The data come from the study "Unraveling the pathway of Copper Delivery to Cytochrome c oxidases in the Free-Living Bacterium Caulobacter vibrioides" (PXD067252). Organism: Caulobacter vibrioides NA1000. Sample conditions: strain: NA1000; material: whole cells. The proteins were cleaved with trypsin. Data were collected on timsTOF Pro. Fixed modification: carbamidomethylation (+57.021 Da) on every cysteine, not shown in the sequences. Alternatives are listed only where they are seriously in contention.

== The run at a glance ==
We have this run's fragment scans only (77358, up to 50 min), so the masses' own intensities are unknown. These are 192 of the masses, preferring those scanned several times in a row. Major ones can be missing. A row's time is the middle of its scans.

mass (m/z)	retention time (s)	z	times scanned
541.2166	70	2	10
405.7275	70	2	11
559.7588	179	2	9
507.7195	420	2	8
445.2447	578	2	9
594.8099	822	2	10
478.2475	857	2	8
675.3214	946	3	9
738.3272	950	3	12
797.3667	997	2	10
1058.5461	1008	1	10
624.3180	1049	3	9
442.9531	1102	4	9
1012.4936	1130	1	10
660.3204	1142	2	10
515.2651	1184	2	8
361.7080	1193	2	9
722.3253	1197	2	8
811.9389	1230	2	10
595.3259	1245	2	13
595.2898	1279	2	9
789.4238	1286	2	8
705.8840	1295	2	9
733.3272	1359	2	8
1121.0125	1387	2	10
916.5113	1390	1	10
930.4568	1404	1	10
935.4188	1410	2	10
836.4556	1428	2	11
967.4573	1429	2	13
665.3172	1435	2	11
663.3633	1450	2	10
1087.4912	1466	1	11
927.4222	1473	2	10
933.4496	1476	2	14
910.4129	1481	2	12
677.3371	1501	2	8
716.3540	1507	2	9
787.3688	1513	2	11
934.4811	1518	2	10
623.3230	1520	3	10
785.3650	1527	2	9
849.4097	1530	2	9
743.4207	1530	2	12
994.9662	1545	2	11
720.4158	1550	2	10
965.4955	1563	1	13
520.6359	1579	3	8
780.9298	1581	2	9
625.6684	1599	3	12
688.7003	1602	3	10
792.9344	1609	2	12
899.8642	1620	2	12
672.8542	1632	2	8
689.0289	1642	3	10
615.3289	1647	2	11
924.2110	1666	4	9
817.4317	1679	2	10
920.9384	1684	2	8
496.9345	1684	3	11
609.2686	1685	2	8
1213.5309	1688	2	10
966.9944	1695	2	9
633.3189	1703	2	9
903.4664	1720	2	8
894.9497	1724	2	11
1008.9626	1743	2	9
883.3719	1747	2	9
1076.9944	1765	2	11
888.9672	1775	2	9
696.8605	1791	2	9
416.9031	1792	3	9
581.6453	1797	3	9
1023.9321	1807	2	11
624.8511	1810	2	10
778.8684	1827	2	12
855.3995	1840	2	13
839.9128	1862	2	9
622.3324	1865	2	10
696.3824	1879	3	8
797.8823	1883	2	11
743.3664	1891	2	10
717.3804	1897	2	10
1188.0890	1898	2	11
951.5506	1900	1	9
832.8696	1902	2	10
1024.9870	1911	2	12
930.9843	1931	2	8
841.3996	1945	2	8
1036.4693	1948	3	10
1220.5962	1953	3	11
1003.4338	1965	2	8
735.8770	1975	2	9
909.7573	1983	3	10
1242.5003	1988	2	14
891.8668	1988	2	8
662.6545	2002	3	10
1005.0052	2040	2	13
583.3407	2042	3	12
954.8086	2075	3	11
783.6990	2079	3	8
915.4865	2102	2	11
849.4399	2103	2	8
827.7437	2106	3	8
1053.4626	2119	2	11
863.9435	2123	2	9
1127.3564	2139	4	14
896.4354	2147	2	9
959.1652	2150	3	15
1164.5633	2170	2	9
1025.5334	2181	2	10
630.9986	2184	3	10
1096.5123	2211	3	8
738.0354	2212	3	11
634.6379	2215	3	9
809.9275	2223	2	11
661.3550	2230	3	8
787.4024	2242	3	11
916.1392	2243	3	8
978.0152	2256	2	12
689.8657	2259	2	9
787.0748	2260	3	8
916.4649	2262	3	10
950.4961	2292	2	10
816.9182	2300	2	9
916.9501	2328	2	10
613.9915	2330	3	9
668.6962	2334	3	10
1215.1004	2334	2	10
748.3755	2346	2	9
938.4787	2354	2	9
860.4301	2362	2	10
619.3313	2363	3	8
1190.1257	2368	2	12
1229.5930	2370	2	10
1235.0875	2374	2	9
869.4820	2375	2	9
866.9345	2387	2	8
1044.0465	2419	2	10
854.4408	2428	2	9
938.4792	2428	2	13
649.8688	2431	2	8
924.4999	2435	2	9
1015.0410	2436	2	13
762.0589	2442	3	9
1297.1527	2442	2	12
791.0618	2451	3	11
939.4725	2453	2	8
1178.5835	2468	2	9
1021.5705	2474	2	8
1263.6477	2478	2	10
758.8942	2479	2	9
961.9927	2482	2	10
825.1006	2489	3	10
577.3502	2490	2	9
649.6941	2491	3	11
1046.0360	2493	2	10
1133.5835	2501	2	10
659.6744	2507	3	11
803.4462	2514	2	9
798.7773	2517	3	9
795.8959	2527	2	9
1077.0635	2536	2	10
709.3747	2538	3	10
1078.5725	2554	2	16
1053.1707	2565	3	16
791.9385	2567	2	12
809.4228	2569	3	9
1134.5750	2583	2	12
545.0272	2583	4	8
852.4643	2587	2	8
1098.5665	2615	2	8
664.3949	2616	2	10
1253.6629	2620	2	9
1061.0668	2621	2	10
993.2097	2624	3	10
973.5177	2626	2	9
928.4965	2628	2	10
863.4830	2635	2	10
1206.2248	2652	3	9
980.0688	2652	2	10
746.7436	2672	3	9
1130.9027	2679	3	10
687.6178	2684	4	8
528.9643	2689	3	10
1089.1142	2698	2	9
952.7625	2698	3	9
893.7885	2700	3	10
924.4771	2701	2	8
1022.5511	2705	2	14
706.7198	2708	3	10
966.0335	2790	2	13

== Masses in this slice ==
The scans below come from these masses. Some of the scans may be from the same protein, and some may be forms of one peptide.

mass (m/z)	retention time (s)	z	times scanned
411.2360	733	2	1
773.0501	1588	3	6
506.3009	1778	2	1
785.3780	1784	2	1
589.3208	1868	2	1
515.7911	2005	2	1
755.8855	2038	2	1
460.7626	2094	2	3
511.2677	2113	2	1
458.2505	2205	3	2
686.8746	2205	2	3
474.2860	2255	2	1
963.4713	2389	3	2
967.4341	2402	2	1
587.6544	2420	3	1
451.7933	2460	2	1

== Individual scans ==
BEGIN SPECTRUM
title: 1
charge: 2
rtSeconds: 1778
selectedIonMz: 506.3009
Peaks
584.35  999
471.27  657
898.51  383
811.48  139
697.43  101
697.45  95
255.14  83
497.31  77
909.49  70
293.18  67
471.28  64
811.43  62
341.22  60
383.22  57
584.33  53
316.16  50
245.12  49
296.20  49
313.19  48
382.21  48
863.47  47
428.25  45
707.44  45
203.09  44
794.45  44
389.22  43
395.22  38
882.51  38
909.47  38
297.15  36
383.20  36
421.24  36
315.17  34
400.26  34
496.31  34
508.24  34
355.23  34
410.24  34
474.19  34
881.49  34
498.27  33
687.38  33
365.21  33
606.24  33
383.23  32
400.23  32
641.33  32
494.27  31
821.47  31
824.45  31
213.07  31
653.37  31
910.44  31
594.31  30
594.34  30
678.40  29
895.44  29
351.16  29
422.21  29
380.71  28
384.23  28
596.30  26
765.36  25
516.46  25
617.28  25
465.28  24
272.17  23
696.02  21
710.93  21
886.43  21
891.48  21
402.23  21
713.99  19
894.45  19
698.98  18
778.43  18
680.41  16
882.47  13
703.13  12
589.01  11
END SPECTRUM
Ion assignments:
mz,ion
272.17,y2 +PR
400.23,y3 +Q
471.27,y4 +A
584.35,y5 +L
697.43,y6 +L
811.48,y7 +N
898.51,y8 +S
315.17,b3 +LSN
428.25,b4 +L
255.14,y2-NH3
383.20,y3-NH3
680.41,y6-NH3
794.45,y7-NH3
881.49,y8-NH3
297.15,b3-H2O
410.24,b4-H2O
313.19,internal-LAQ
341.22,internal-NLL
Assignment: LSNLLAQPR, probability 99%
Source protein: NADH-dependent flavin oxidoreductase (CCNA_03179, A0A0H3CAY7)

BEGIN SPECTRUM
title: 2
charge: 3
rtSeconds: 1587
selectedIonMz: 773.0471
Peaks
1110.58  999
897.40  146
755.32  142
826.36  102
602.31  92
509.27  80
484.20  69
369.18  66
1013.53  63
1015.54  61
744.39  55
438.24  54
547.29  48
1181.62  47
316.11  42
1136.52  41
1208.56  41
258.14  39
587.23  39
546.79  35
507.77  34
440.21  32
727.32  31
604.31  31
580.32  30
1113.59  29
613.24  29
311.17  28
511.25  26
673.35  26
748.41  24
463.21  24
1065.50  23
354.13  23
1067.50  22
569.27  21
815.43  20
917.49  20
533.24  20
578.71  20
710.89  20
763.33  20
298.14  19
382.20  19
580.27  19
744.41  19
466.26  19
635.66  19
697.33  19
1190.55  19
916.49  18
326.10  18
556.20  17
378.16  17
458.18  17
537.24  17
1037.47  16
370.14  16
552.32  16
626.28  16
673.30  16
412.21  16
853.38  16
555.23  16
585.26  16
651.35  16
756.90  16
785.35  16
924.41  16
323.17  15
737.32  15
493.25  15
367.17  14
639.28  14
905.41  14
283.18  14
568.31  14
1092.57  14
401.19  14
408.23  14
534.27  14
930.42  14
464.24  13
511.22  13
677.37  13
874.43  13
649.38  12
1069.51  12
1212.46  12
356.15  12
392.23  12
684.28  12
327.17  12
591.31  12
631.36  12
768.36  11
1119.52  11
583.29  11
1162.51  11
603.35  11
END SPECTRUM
Ion assignments:
mz,ion
602.31,y6
673.35,y7 +A
744.39,y8 +A
815.43,y9 +A
916.49,y10 +T
1013.53,y11 +P
1110.58,y12 +P
1181.62,y13 +A
591.31,y13²⁺
710.89,y16²⁺ +PAA
311.17,b4
440.21,b5 +E
511.25,b6 +A
626.28,b7 +D
755.32,b8 +E
826.36,b9 +A
897.40,b10 +A
1065.50,b12 +PA
1136.52,b13 +A
258.14,y2-H2O
1092.57,y12-H2O
546.79,y12-H2O²⁺
547.29,y12-NH3²⁺
493.25,b6-H2O
737.32,b8-H2O
283.18,a4
298.14,internal-PAE
316.11,internal-EAD
327.17,internal-PAAS
369.18,internal-APAE
408.23,internal-PAAAP
438.24,internal-PPTAA
484.20,internal-PAEAD
509.27,internal-PPTAAA
917.49,y10+i
Assignment: AAPAEADEAAPAAAPPTAAAPAASEK, probability 99%
Source protein: Uncharacterized protein (CCNA_00765, A0A0H3C5I4)

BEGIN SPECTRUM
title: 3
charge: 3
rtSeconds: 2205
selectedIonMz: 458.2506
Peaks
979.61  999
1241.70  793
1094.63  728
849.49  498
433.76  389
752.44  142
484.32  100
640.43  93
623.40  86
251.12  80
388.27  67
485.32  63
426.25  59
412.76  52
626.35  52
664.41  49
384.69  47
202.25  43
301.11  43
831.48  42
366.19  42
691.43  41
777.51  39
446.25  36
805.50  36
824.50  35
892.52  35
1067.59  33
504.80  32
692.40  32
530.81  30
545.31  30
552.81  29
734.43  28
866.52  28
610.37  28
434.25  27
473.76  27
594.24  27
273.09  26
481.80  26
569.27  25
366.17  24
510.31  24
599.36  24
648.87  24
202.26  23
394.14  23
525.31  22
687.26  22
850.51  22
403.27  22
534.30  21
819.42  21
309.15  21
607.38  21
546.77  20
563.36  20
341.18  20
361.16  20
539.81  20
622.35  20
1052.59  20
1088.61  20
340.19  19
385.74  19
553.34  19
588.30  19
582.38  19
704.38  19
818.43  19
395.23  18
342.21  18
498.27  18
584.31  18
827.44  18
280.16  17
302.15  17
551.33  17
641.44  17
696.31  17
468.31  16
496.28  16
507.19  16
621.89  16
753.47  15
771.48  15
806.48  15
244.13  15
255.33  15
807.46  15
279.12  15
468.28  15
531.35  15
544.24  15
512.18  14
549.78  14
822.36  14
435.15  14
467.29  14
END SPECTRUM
Ion assignments:
mz,ion
484.32,y4
640.43,y5 +R
866.52,y7 +PE
433.76,y7²⁺
979.61,y8 +L
1094.63,y9 +D
1241.70,y10 +F
279.12,b2 +MF
394.14,b3 +D
467.29,y4-NH3
623.40,y5-NH3
752.44,y6-NH3
849.49,y7-NH3
481.80,y8-NH3²⁺
251.12,a2
340.19,internal-LPE
Assignment: MFDLPERPVLR, probability 99%
Source protein: Dimethylallyltransferase/geranyltranstransferase (CCNA_02150, A0A0H3C9P5)

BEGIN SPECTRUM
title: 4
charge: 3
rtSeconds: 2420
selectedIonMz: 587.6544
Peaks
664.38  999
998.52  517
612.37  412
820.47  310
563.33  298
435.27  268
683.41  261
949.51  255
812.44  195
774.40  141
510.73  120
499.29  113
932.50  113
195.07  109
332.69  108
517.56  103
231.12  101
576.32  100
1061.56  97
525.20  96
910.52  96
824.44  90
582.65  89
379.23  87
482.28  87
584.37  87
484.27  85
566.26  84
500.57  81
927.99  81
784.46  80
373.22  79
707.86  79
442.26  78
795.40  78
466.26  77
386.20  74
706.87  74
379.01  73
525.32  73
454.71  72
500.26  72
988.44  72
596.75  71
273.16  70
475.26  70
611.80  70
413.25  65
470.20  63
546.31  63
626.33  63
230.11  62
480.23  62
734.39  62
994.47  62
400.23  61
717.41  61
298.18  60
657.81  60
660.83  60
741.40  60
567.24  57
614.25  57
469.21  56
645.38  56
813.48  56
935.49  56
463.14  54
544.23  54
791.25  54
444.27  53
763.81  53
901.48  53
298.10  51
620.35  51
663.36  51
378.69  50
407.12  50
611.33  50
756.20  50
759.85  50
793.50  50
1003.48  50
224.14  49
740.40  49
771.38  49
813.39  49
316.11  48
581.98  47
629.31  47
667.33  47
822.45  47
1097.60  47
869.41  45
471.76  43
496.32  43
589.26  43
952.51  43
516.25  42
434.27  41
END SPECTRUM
Ion assignments: no assignments
Assignment: unidentified

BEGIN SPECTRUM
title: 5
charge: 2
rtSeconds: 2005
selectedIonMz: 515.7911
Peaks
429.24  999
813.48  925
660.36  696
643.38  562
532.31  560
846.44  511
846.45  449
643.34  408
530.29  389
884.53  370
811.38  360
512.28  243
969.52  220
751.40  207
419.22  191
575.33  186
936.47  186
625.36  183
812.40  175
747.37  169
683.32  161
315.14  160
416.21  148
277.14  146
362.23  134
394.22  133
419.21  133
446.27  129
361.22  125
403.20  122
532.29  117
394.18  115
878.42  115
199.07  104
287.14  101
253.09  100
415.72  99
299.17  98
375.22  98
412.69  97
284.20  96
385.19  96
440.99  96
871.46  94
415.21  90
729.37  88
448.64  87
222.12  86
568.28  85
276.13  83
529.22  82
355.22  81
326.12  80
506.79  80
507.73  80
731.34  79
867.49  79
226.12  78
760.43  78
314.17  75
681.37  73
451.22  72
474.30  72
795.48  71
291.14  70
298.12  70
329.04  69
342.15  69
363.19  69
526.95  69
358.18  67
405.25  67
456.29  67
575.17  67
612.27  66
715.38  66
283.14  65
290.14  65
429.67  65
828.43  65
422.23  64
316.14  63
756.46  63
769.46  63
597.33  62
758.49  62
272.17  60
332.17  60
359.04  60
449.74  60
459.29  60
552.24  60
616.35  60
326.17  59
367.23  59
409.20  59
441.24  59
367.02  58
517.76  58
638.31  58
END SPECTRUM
Ion assignments:
mz,ion
419.22,y4
532.31,y5 +I
660.36,y6 +Q
846.45,y7 +W
643.34,y6-NH3
828.43,y7-H2O
415.21,y7-NH3²⁺
506.79,parent-H2O²⁺
Assignment: AIWQITGNK, probability 95%
Source protein: Alcohol dehydrogenase (CCNA_03181, A0A0H3CCH1)
Probable second peptide in the scan: FAGLLTPQGK (2+, m/z 516.30): y4 429.24, y5 530.29, y6 643.38, y7 756.46, y8 813.48

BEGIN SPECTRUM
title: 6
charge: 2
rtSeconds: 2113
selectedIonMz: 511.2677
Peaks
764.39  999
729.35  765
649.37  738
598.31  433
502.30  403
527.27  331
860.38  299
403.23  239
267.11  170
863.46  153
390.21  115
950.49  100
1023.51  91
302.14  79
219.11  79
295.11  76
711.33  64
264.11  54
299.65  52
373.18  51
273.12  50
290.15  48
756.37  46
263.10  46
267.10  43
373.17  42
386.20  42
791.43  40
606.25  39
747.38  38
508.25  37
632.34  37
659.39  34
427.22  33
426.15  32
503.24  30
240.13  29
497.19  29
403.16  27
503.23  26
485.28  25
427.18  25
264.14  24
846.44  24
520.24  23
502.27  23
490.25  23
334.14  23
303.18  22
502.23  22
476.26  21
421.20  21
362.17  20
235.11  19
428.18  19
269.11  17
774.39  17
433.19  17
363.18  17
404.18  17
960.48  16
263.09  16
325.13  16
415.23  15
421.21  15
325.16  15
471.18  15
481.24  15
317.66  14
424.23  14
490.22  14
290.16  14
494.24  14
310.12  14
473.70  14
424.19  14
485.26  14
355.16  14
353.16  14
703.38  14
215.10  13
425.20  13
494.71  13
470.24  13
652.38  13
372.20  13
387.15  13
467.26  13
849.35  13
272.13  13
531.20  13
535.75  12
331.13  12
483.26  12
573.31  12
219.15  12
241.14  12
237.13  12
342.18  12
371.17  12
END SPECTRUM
Ion assignments:
mz,ion
290.15,y2 +DR
403.23,y3 +L
502.30,y4 +V
649.37,y5 +F
764.39,y6 +D
863.46,y7 +V
950.49,y8 +S
373.17,b4
520.24,b5 +F
272.13,y2-H2O
273.12,y2-NH3
386.20,y3-NH3
485.28,y4-NH3
632.34,y5-NH3
846.44,y7-NH3
240.13,b3-H2O
355.16,b4-H2O
502.23,b5-H2O
235.11,internal-DF-CO
263.10,internal-DF
302.14,internal-SVD
Assignment: ASVDFVLDR, probability 99%
Source protein: Dimethylallyltransferase/geranyltranstransferase (CCNA_02150, A0A0H3C9P5)

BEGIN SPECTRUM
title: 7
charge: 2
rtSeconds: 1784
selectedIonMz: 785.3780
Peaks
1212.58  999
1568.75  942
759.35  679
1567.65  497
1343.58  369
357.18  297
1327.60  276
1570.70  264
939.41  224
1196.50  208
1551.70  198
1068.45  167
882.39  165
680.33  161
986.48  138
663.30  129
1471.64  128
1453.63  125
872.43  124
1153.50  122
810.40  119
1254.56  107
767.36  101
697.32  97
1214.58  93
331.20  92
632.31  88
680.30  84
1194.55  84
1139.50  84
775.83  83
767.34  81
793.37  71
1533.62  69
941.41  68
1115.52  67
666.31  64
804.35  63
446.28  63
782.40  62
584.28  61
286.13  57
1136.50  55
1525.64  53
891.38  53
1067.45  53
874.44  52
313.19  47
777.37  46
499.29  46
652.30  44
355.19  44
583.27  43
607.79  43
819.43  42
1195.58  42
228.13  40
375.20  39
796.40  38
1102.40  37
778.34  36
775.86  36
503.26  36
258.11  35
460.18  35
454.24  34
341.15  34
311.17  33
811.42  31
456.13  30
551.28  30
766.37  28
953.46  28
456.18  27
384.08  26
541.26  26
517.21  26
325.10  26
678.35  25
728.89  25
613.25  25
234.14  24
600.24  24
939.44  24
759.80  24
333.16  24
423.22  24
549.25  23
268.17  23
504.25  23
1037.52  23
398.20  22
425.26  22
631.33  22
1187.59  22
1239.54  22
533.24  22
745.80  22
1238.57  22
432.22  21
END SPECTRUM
Ion assignments: no assignments
Assignment: not identified
Several fragments fit a peptide of similar m/z: AGLDPENLPESDPSK (2+, m/z 784.88): y2 234.14, y3 331.20, b4 357.18, b6 583.27, b7 697.32, y7 759.35, b8 810.40, y8 872.43, y9 986.48, y10 1115.52, y11 1212.58, y12 1327.60

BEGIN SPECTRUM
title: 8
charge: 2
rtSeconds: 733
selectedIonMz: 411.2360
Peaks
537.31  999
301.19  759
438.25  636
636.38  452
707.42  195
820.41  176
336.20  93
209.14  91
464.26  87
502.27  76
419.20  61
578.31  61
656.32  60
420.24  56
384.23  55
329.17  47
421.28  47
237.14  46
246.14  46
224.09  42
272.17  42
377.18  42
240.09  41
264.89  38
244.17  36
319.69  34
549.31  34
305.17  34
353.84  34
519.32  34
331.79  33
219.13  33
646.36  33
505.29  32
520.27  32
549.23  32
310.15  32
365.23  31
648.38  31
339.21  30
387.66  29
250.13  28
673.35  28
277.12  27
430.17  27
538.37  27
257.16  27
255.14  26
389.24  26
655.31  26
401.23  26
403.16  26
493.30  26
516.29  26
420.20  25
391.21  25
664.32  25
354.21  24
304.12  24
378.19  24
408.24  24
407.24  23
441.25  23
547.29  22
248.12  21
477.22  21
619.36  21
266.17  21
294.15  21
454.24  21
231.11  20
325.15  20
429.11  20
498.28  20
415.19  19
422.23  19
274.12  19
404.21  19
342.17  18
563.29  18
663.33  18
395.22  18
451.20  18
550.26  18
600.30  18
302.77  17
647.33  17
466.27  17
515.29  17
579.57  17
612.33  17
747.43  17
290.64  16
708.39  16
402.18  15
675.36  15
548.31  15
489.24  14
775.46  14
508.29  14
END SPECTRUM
Ion assignments:
mz,ion
244.17,y2 +PK
301.19,y3 +G
438.25,y4 +H
537.31,y5 +V
636.38,y6 +V
707.42,y7 +A
354.21,y7²⁺
384.23,b5
578.31,b7 +HG
675.36,b8 +P
420.24,y4-H2O
619.36,y6-NH3
329.17,b8-H2O²⁺
336.20,internal-VVH
391.21,internal-VHGP
Assignment: GGAVVHGPK, probability 99%
Source protein: tRNA-specific adenosine deaminase (tadA, A0A0H3C334)

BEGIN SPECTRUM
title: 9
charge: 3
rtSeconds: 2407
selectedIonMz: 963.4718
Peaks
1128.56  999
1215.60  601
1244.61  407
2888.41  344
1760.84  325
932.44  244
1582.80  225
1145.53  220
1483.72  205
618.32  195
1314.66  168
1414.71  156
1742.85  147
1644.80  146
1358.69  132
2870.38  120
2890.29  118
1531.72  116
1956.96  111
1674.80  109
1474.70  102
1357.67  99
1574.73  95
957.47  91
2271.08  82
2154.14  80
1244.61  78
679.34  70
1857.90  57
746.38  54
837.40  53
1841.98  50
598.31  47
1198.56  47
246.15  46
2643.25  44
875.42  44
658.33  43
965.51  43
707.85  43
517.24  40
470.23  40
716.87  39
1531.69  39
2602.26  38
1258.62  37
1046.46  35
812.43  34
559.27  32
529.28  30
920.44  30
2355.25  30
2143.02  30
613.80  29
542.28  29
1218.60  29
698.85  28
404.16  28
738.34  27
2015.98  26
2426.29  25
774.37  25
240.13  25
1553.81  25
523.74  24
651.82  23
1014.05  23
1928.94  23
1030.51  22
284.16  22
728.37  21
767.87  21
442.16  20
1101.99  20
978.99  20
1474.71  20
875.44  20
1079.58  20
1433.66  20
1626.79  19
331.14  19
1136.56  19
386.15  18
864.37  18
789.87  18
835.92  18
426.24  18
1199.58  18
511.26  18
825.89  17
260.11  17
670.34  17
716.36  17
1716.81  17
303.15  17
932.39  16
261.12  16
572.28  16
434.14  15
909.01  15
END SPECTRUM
Ion assignments: no assignments
Assignment: no confident match
Several fragments fit a peptide of similar m/z: NGLDTSKVDDVVLGCVSPVGEQGSDIAR (3+, m/z 963.15): y2 246.15, y6 618.32, y7 746.38, y8 875.42, y9 932.44, y11 1128.56, y12 1215.60, y13 1314.66, y14 1474.70, y15 1531.72, y16 1644.80

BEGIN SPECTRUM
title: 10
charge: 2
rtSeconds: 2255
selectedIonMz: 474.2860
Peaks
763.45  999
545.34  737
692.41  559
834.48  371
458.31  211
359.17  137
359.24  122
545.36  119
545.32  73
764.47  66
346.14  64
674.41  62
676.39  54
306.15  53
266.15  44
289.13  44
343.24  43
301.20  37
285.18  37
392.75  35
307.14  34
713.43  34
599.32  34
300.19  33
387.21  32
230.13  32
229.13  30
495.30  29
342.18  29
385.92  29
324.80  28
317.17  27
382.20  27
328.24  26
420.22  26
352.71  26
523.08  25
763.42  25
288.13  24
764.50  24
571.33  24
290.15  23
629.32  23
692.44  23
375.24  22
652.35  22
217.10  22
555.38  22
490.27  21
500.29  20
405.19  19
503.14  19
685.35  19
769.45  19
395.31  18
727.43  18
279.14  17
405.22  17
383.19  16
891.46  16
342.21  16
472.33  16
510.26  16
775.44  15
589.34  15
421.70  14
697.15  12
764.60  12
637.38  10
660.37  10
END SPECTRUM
Ion assignments:
mz,ion
359.24,y3 +LAR
458.31,y4 +V
545.34,y5 +S
692.41,y6 +F
763.45,y7 +A
834.48,y8 +A
490.27,b5
589.34,b6 +V
229.13,y2-NH3
342.21,y3-NH3
674.41,y6-H2O
571.33,b6-H2O
290.15,internal-AAF
Assignment: LAAFSVLAR, probability 99%
Source protein: Uncharacterized protein (CCNA_00420, A0A0H3C3P2)

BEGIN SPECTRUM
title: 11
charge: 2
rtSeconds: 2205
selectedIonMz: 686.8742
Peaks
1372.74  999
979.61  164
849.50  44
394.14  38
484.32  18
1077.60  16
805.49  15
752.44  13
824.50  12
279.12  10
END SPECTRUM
The same neutral mass as scan 3, at another charge and at about the same time. The peaks in common include that scan's b2, b3, y4 and y8.
Ion assignments:
mz,ion
484.32,y4
979.61,y8
279.12,b2 +MF
394.14,b3 +D
752.44,y6-NH3
849.50,y7-NH3
1077.60,y9-NH3
1372.74,parent
Assignment: MFDLPERPVLR, probability 90%
Source protein: Dimethylallyltransferase/geranyltranstransferase (CCNA_02150, A0A0H3C9P5)

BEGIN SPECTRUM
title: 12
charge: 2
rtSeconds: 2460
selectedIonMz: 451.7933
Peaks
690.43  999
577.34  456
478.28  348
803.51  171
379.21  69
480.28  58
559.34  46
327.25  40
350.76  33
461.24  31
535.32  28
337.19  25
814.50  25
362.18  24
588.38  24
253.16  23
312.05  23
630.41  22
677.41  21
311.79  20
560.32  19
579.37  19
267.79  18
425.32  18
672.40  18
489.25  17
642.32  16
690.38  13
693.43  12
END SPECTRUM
Ion assignments:
mz,ion
379.21,y3 +FGR
478.28,y4 +V
577.34,y5 +V
690.43,y6 +L
803.51,y7 +L
425.32,b4
362.18,y3-NH3
461.24,y4-NH3
560.32,y5-NH3
Assignment: VLLVVFGR, probability 99%
Source protein: Uncharacterized protein (CCNA_00420, A0A0H3C3P2)

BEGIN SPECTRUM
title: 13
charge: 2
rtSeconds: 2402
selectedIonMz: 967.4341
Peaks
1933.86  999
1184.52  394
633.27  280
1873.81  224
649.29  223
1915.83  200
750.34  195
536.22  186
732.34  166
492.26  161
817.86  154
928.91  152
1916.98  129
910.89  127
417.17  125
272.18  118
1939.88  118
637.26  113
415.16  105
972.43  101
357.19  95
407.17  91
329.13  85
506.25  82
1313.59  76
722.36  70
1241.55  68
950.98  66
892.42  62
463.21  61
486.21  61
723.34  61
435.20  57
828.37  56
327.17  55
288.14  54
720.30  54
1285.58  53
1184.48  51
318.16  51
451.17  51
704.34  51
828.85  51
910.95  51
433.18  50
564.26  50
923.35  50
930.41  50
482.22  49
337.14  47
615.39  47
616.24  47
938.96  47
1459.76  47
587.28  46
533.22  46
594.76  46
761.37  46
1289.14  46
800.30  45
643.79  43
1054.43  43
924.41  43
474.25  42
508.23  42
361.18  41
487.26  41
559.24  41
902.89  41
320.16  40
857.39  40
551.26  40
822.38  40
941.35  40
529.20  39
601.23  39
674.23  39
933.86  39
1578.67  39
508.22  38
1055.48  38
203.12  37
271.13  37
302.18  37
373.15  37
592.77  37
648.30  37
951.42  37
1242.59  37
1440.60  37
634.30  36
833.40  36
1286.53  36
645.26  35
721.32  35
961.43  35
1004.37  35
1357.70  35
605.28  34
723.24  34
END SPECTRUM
Ion assignments:
mz,ion
482.22,y3 +FCR
828.37,y6 +FAQ
972.43,y8 +GS
1184.52,y10 +PD
592.77,y10²⁺
1285.58,y11 +T
817.86,y14²⁺ +GYE
910.89,y15²⁺ +W
357.19,b3 +IWG
649.29,b5 +YE
750.34,b6 +T
732.34,b6-H2O
272.18,a2
722.36,a6
1933.86,parent
536.22,internal-WGYE
Assignment: IWGYETPDGSFAQFCR, probability 99%
Source protein: Alcohol dehydrogenase (CCNA_03181, A0A0H3CCH1)

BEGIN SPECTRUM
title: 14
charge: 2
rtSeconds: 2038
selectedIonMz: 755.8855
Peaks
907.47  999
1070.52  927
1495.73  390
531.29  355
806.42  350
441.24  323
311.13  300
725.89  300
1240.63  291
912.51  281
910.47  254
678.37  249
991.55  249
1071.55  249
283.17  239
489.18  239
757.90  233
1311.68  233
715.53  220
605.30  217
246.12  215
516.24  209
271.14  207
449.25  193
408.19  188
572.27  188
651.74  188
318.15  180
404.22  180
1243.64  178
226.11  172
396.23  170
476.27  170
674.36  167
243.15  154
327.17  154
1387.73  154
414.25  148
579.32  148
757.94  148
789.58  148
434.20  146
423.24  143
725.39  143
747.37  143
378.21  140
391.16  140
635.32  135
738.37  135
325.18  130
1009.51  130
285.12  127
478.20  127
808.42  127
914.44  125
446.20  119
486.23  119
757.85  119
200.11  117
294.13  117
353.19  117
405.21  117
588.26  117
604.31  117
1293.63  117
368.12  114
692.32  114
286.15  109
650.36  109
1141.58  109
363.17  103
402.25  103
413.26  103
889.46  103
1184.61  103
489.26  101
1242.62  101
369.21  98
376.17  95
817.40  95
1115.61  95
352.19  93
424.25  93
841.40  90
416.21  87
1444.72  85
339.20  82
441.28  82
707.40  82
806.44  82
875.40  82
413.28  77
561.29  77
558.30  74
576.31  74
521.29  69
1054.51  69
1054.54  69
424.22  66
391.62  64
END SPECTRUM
Ion assignments:
mz,ion
402.25,y3 +VQR
531.29,y4 +E
678.37,y5 +F
806.42,y6 +Q
907.47,y7 +T
1070.52,y8 +Y
1240.63,y10 +GI
1311.68,y11 +A
200.11,b2 +AQ
271.14,b3 +A
441.24,b5 +GI
604.31,b6 +Y
286.15,y2-NH3
889.46,y7-H2O
311.13,b4-NH3
423.24,b5-H2O
424.22,b5-NH3
747.37,parent-NH3²⁺
Assignment: AQAGIYTQFEVQR, probability 70% or AQAGLYTQFEVQR, probability 30%
I/L variants: identical fragment masses.
Source protein: protein-glutamate O-methyltransferase (CCNA_03586, A0A0H3CBZ1)

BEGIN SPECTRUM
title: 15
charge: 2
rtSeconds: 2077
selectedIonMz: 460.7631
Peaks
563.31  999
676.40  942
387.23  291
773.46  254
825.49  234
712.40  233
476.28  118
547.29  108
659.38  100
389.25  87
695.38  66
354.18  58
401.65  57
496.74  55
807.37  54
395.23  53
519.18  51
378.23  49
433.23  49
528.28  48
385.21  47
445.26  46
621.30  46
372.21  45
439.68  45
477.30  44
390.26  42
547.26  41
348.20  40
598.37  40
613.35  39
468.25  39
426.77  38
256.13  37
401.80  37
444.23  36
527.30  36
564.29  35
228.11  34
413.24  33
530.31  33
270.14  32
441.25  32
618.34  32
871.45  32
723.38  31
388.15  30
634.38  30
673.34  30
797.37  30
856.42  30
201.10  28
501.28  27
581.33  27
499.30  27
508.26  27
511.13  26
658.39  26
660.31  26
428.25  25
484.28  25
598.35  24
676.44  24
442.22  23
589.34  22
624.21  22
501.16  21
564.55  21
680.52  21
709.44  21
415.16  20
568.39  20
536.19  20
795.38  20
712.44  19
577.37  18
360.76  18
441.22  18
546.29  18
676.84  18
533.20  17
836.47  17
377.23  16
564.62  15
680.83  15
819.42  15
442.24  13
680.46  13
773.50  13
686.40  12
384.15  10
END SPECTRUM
Ion assignments:
mz,ion
389.25,y3 +LTR
476.28,y4 +S
563.31,y5 +S
676.40,y6 +L
773.46,y7 +P
387.23,y7²⁺
546.29,y5-NH3
658.39,y6-H2O
659.38,y6-NH3
378.23,y7-H2O²⁺
385.21,internal-PLSS
Assignment: FPLSSLTR, probability 99%
Source protein: Uncharacterized protein (CCNA_00420, A0A0H3C3P2)

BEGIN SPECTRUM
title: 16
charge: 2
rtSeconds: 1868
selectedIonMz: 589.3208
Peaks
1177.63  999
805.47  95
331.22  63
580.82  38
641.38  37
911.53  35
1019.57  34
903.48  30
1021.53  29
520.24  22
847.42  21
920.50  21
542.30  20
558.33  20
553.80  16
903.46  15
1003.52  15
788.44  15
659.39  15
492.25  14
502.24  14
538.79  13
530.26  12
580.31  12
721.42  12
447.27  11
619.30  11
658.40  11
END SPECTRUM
Compared with scan 6, this peptide measures about 156.11 Da heavier. The peaks in common include scan 6's b5. Moved by the same mass: that scan's y4 to 658.40 (y5 here), y5 to 805.47 (y6 here), y6 to 920.50 (y7 here), y7 to 1019.57 (y8 here).
Ion assignments:
mz,ion
331.22,y2 +RR
658.40,y5 +VLD
805.47,y6 +F
920.50,y7 +D
1019.57,y8 +V
553.80,y9²⁺ +S
520.24,b5
619.30,b6 +V
847.42,b8 +LD
1003.52,b9 +R
542.30,y4-NH3
641.38,y5-NH3
788.44,y6-NH3
903.46,y7-NH3
580.31,parent-H2O²⁺
1177.63,parent
Assignment: ASVDFVLDRR, probability 99%
Source protein: Dimethylallyltransferase/geranyltranstransferase (CCNA_02150, A0A0H3C9P5)

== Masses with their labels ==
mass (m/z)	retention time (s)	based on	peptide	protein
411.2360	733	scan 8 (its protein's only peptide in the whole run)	GGAVVHGPK	tadA (rests on one peptide)
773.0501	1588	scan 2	AAPAEADEAAPAAAPPTAAAPAASEK	Uncharacterized protein (A0A0H3C5I4)
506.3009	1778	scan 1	LSNLLAQPR	NADH-dependent flavin oxidoreductase (A0A0H3CAY7)
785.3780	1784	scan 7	unlabelled	-
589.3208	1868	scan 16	ASVDFVLDRR	Dimethylallyltransferase/geranyltranstransferase (A0A0H3C9P5)
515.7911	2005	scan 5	AIWQITGNK	Alcohol dehydrogenase (A0A0H3CCH1)
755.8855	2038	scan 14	AQAGIYTQFEVQR (I or L uncertain)	protein-glutamate O-methyltransferase (A0A0H3CBZ1)
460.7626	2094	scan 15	FPLSSLTR	Uncharacterized protein (A0A0H3C3P2)
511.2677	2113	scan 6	ASVDFVLDR	Dimethylallyltransferase/geranyltranstransferase (A0A0H3C9P5)
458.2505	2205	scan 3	MFDLPERPVLR	Dimethylallyltransferase/geranyltranstransferase (A0A0H3C9P5)
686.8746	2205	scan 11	MFDLPERPVLR	Dimethylallyltransferase/geranyltranstransferase (A0A0H3C9P5)
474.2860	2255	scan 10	LAAFSVLAR	Uncharacterized protein (A0A0H3C3P2)
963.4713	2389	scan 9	unlabelled	-
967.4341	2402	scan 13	IWGYETPDGSFAQFCR	Alcohol dehydrogenase (A0A0H3CCH1)
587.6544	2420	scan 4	unlabelled	-
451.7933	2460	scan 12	VLLVVFGR	Uncharacterized protein (A0A0H3C3P2)

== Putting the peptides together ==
- Scans 3, 6, 11 and 16: 3 peptides of Dimethylallyltransferase/geranyltranstransferase (CCNA_02150, A0A0H3C9P5). These scans cover residues 59-69 and 284-293 of its 294 residues.
- Scans 5 and 13: 2 peptides of Alcohol dehydrogenase (CCNA_03181, A0A0H3CCH1). These scans cover residues 148-163 and 287-295 of its 424 residues.
- Scans 10, 12 and 15: 3 peptides of Uncharacterized protein (CCNA_00420, A0A0H3C3P2). These scans cover residues 37-44, 57-64 and 84-92 of its 183 residues.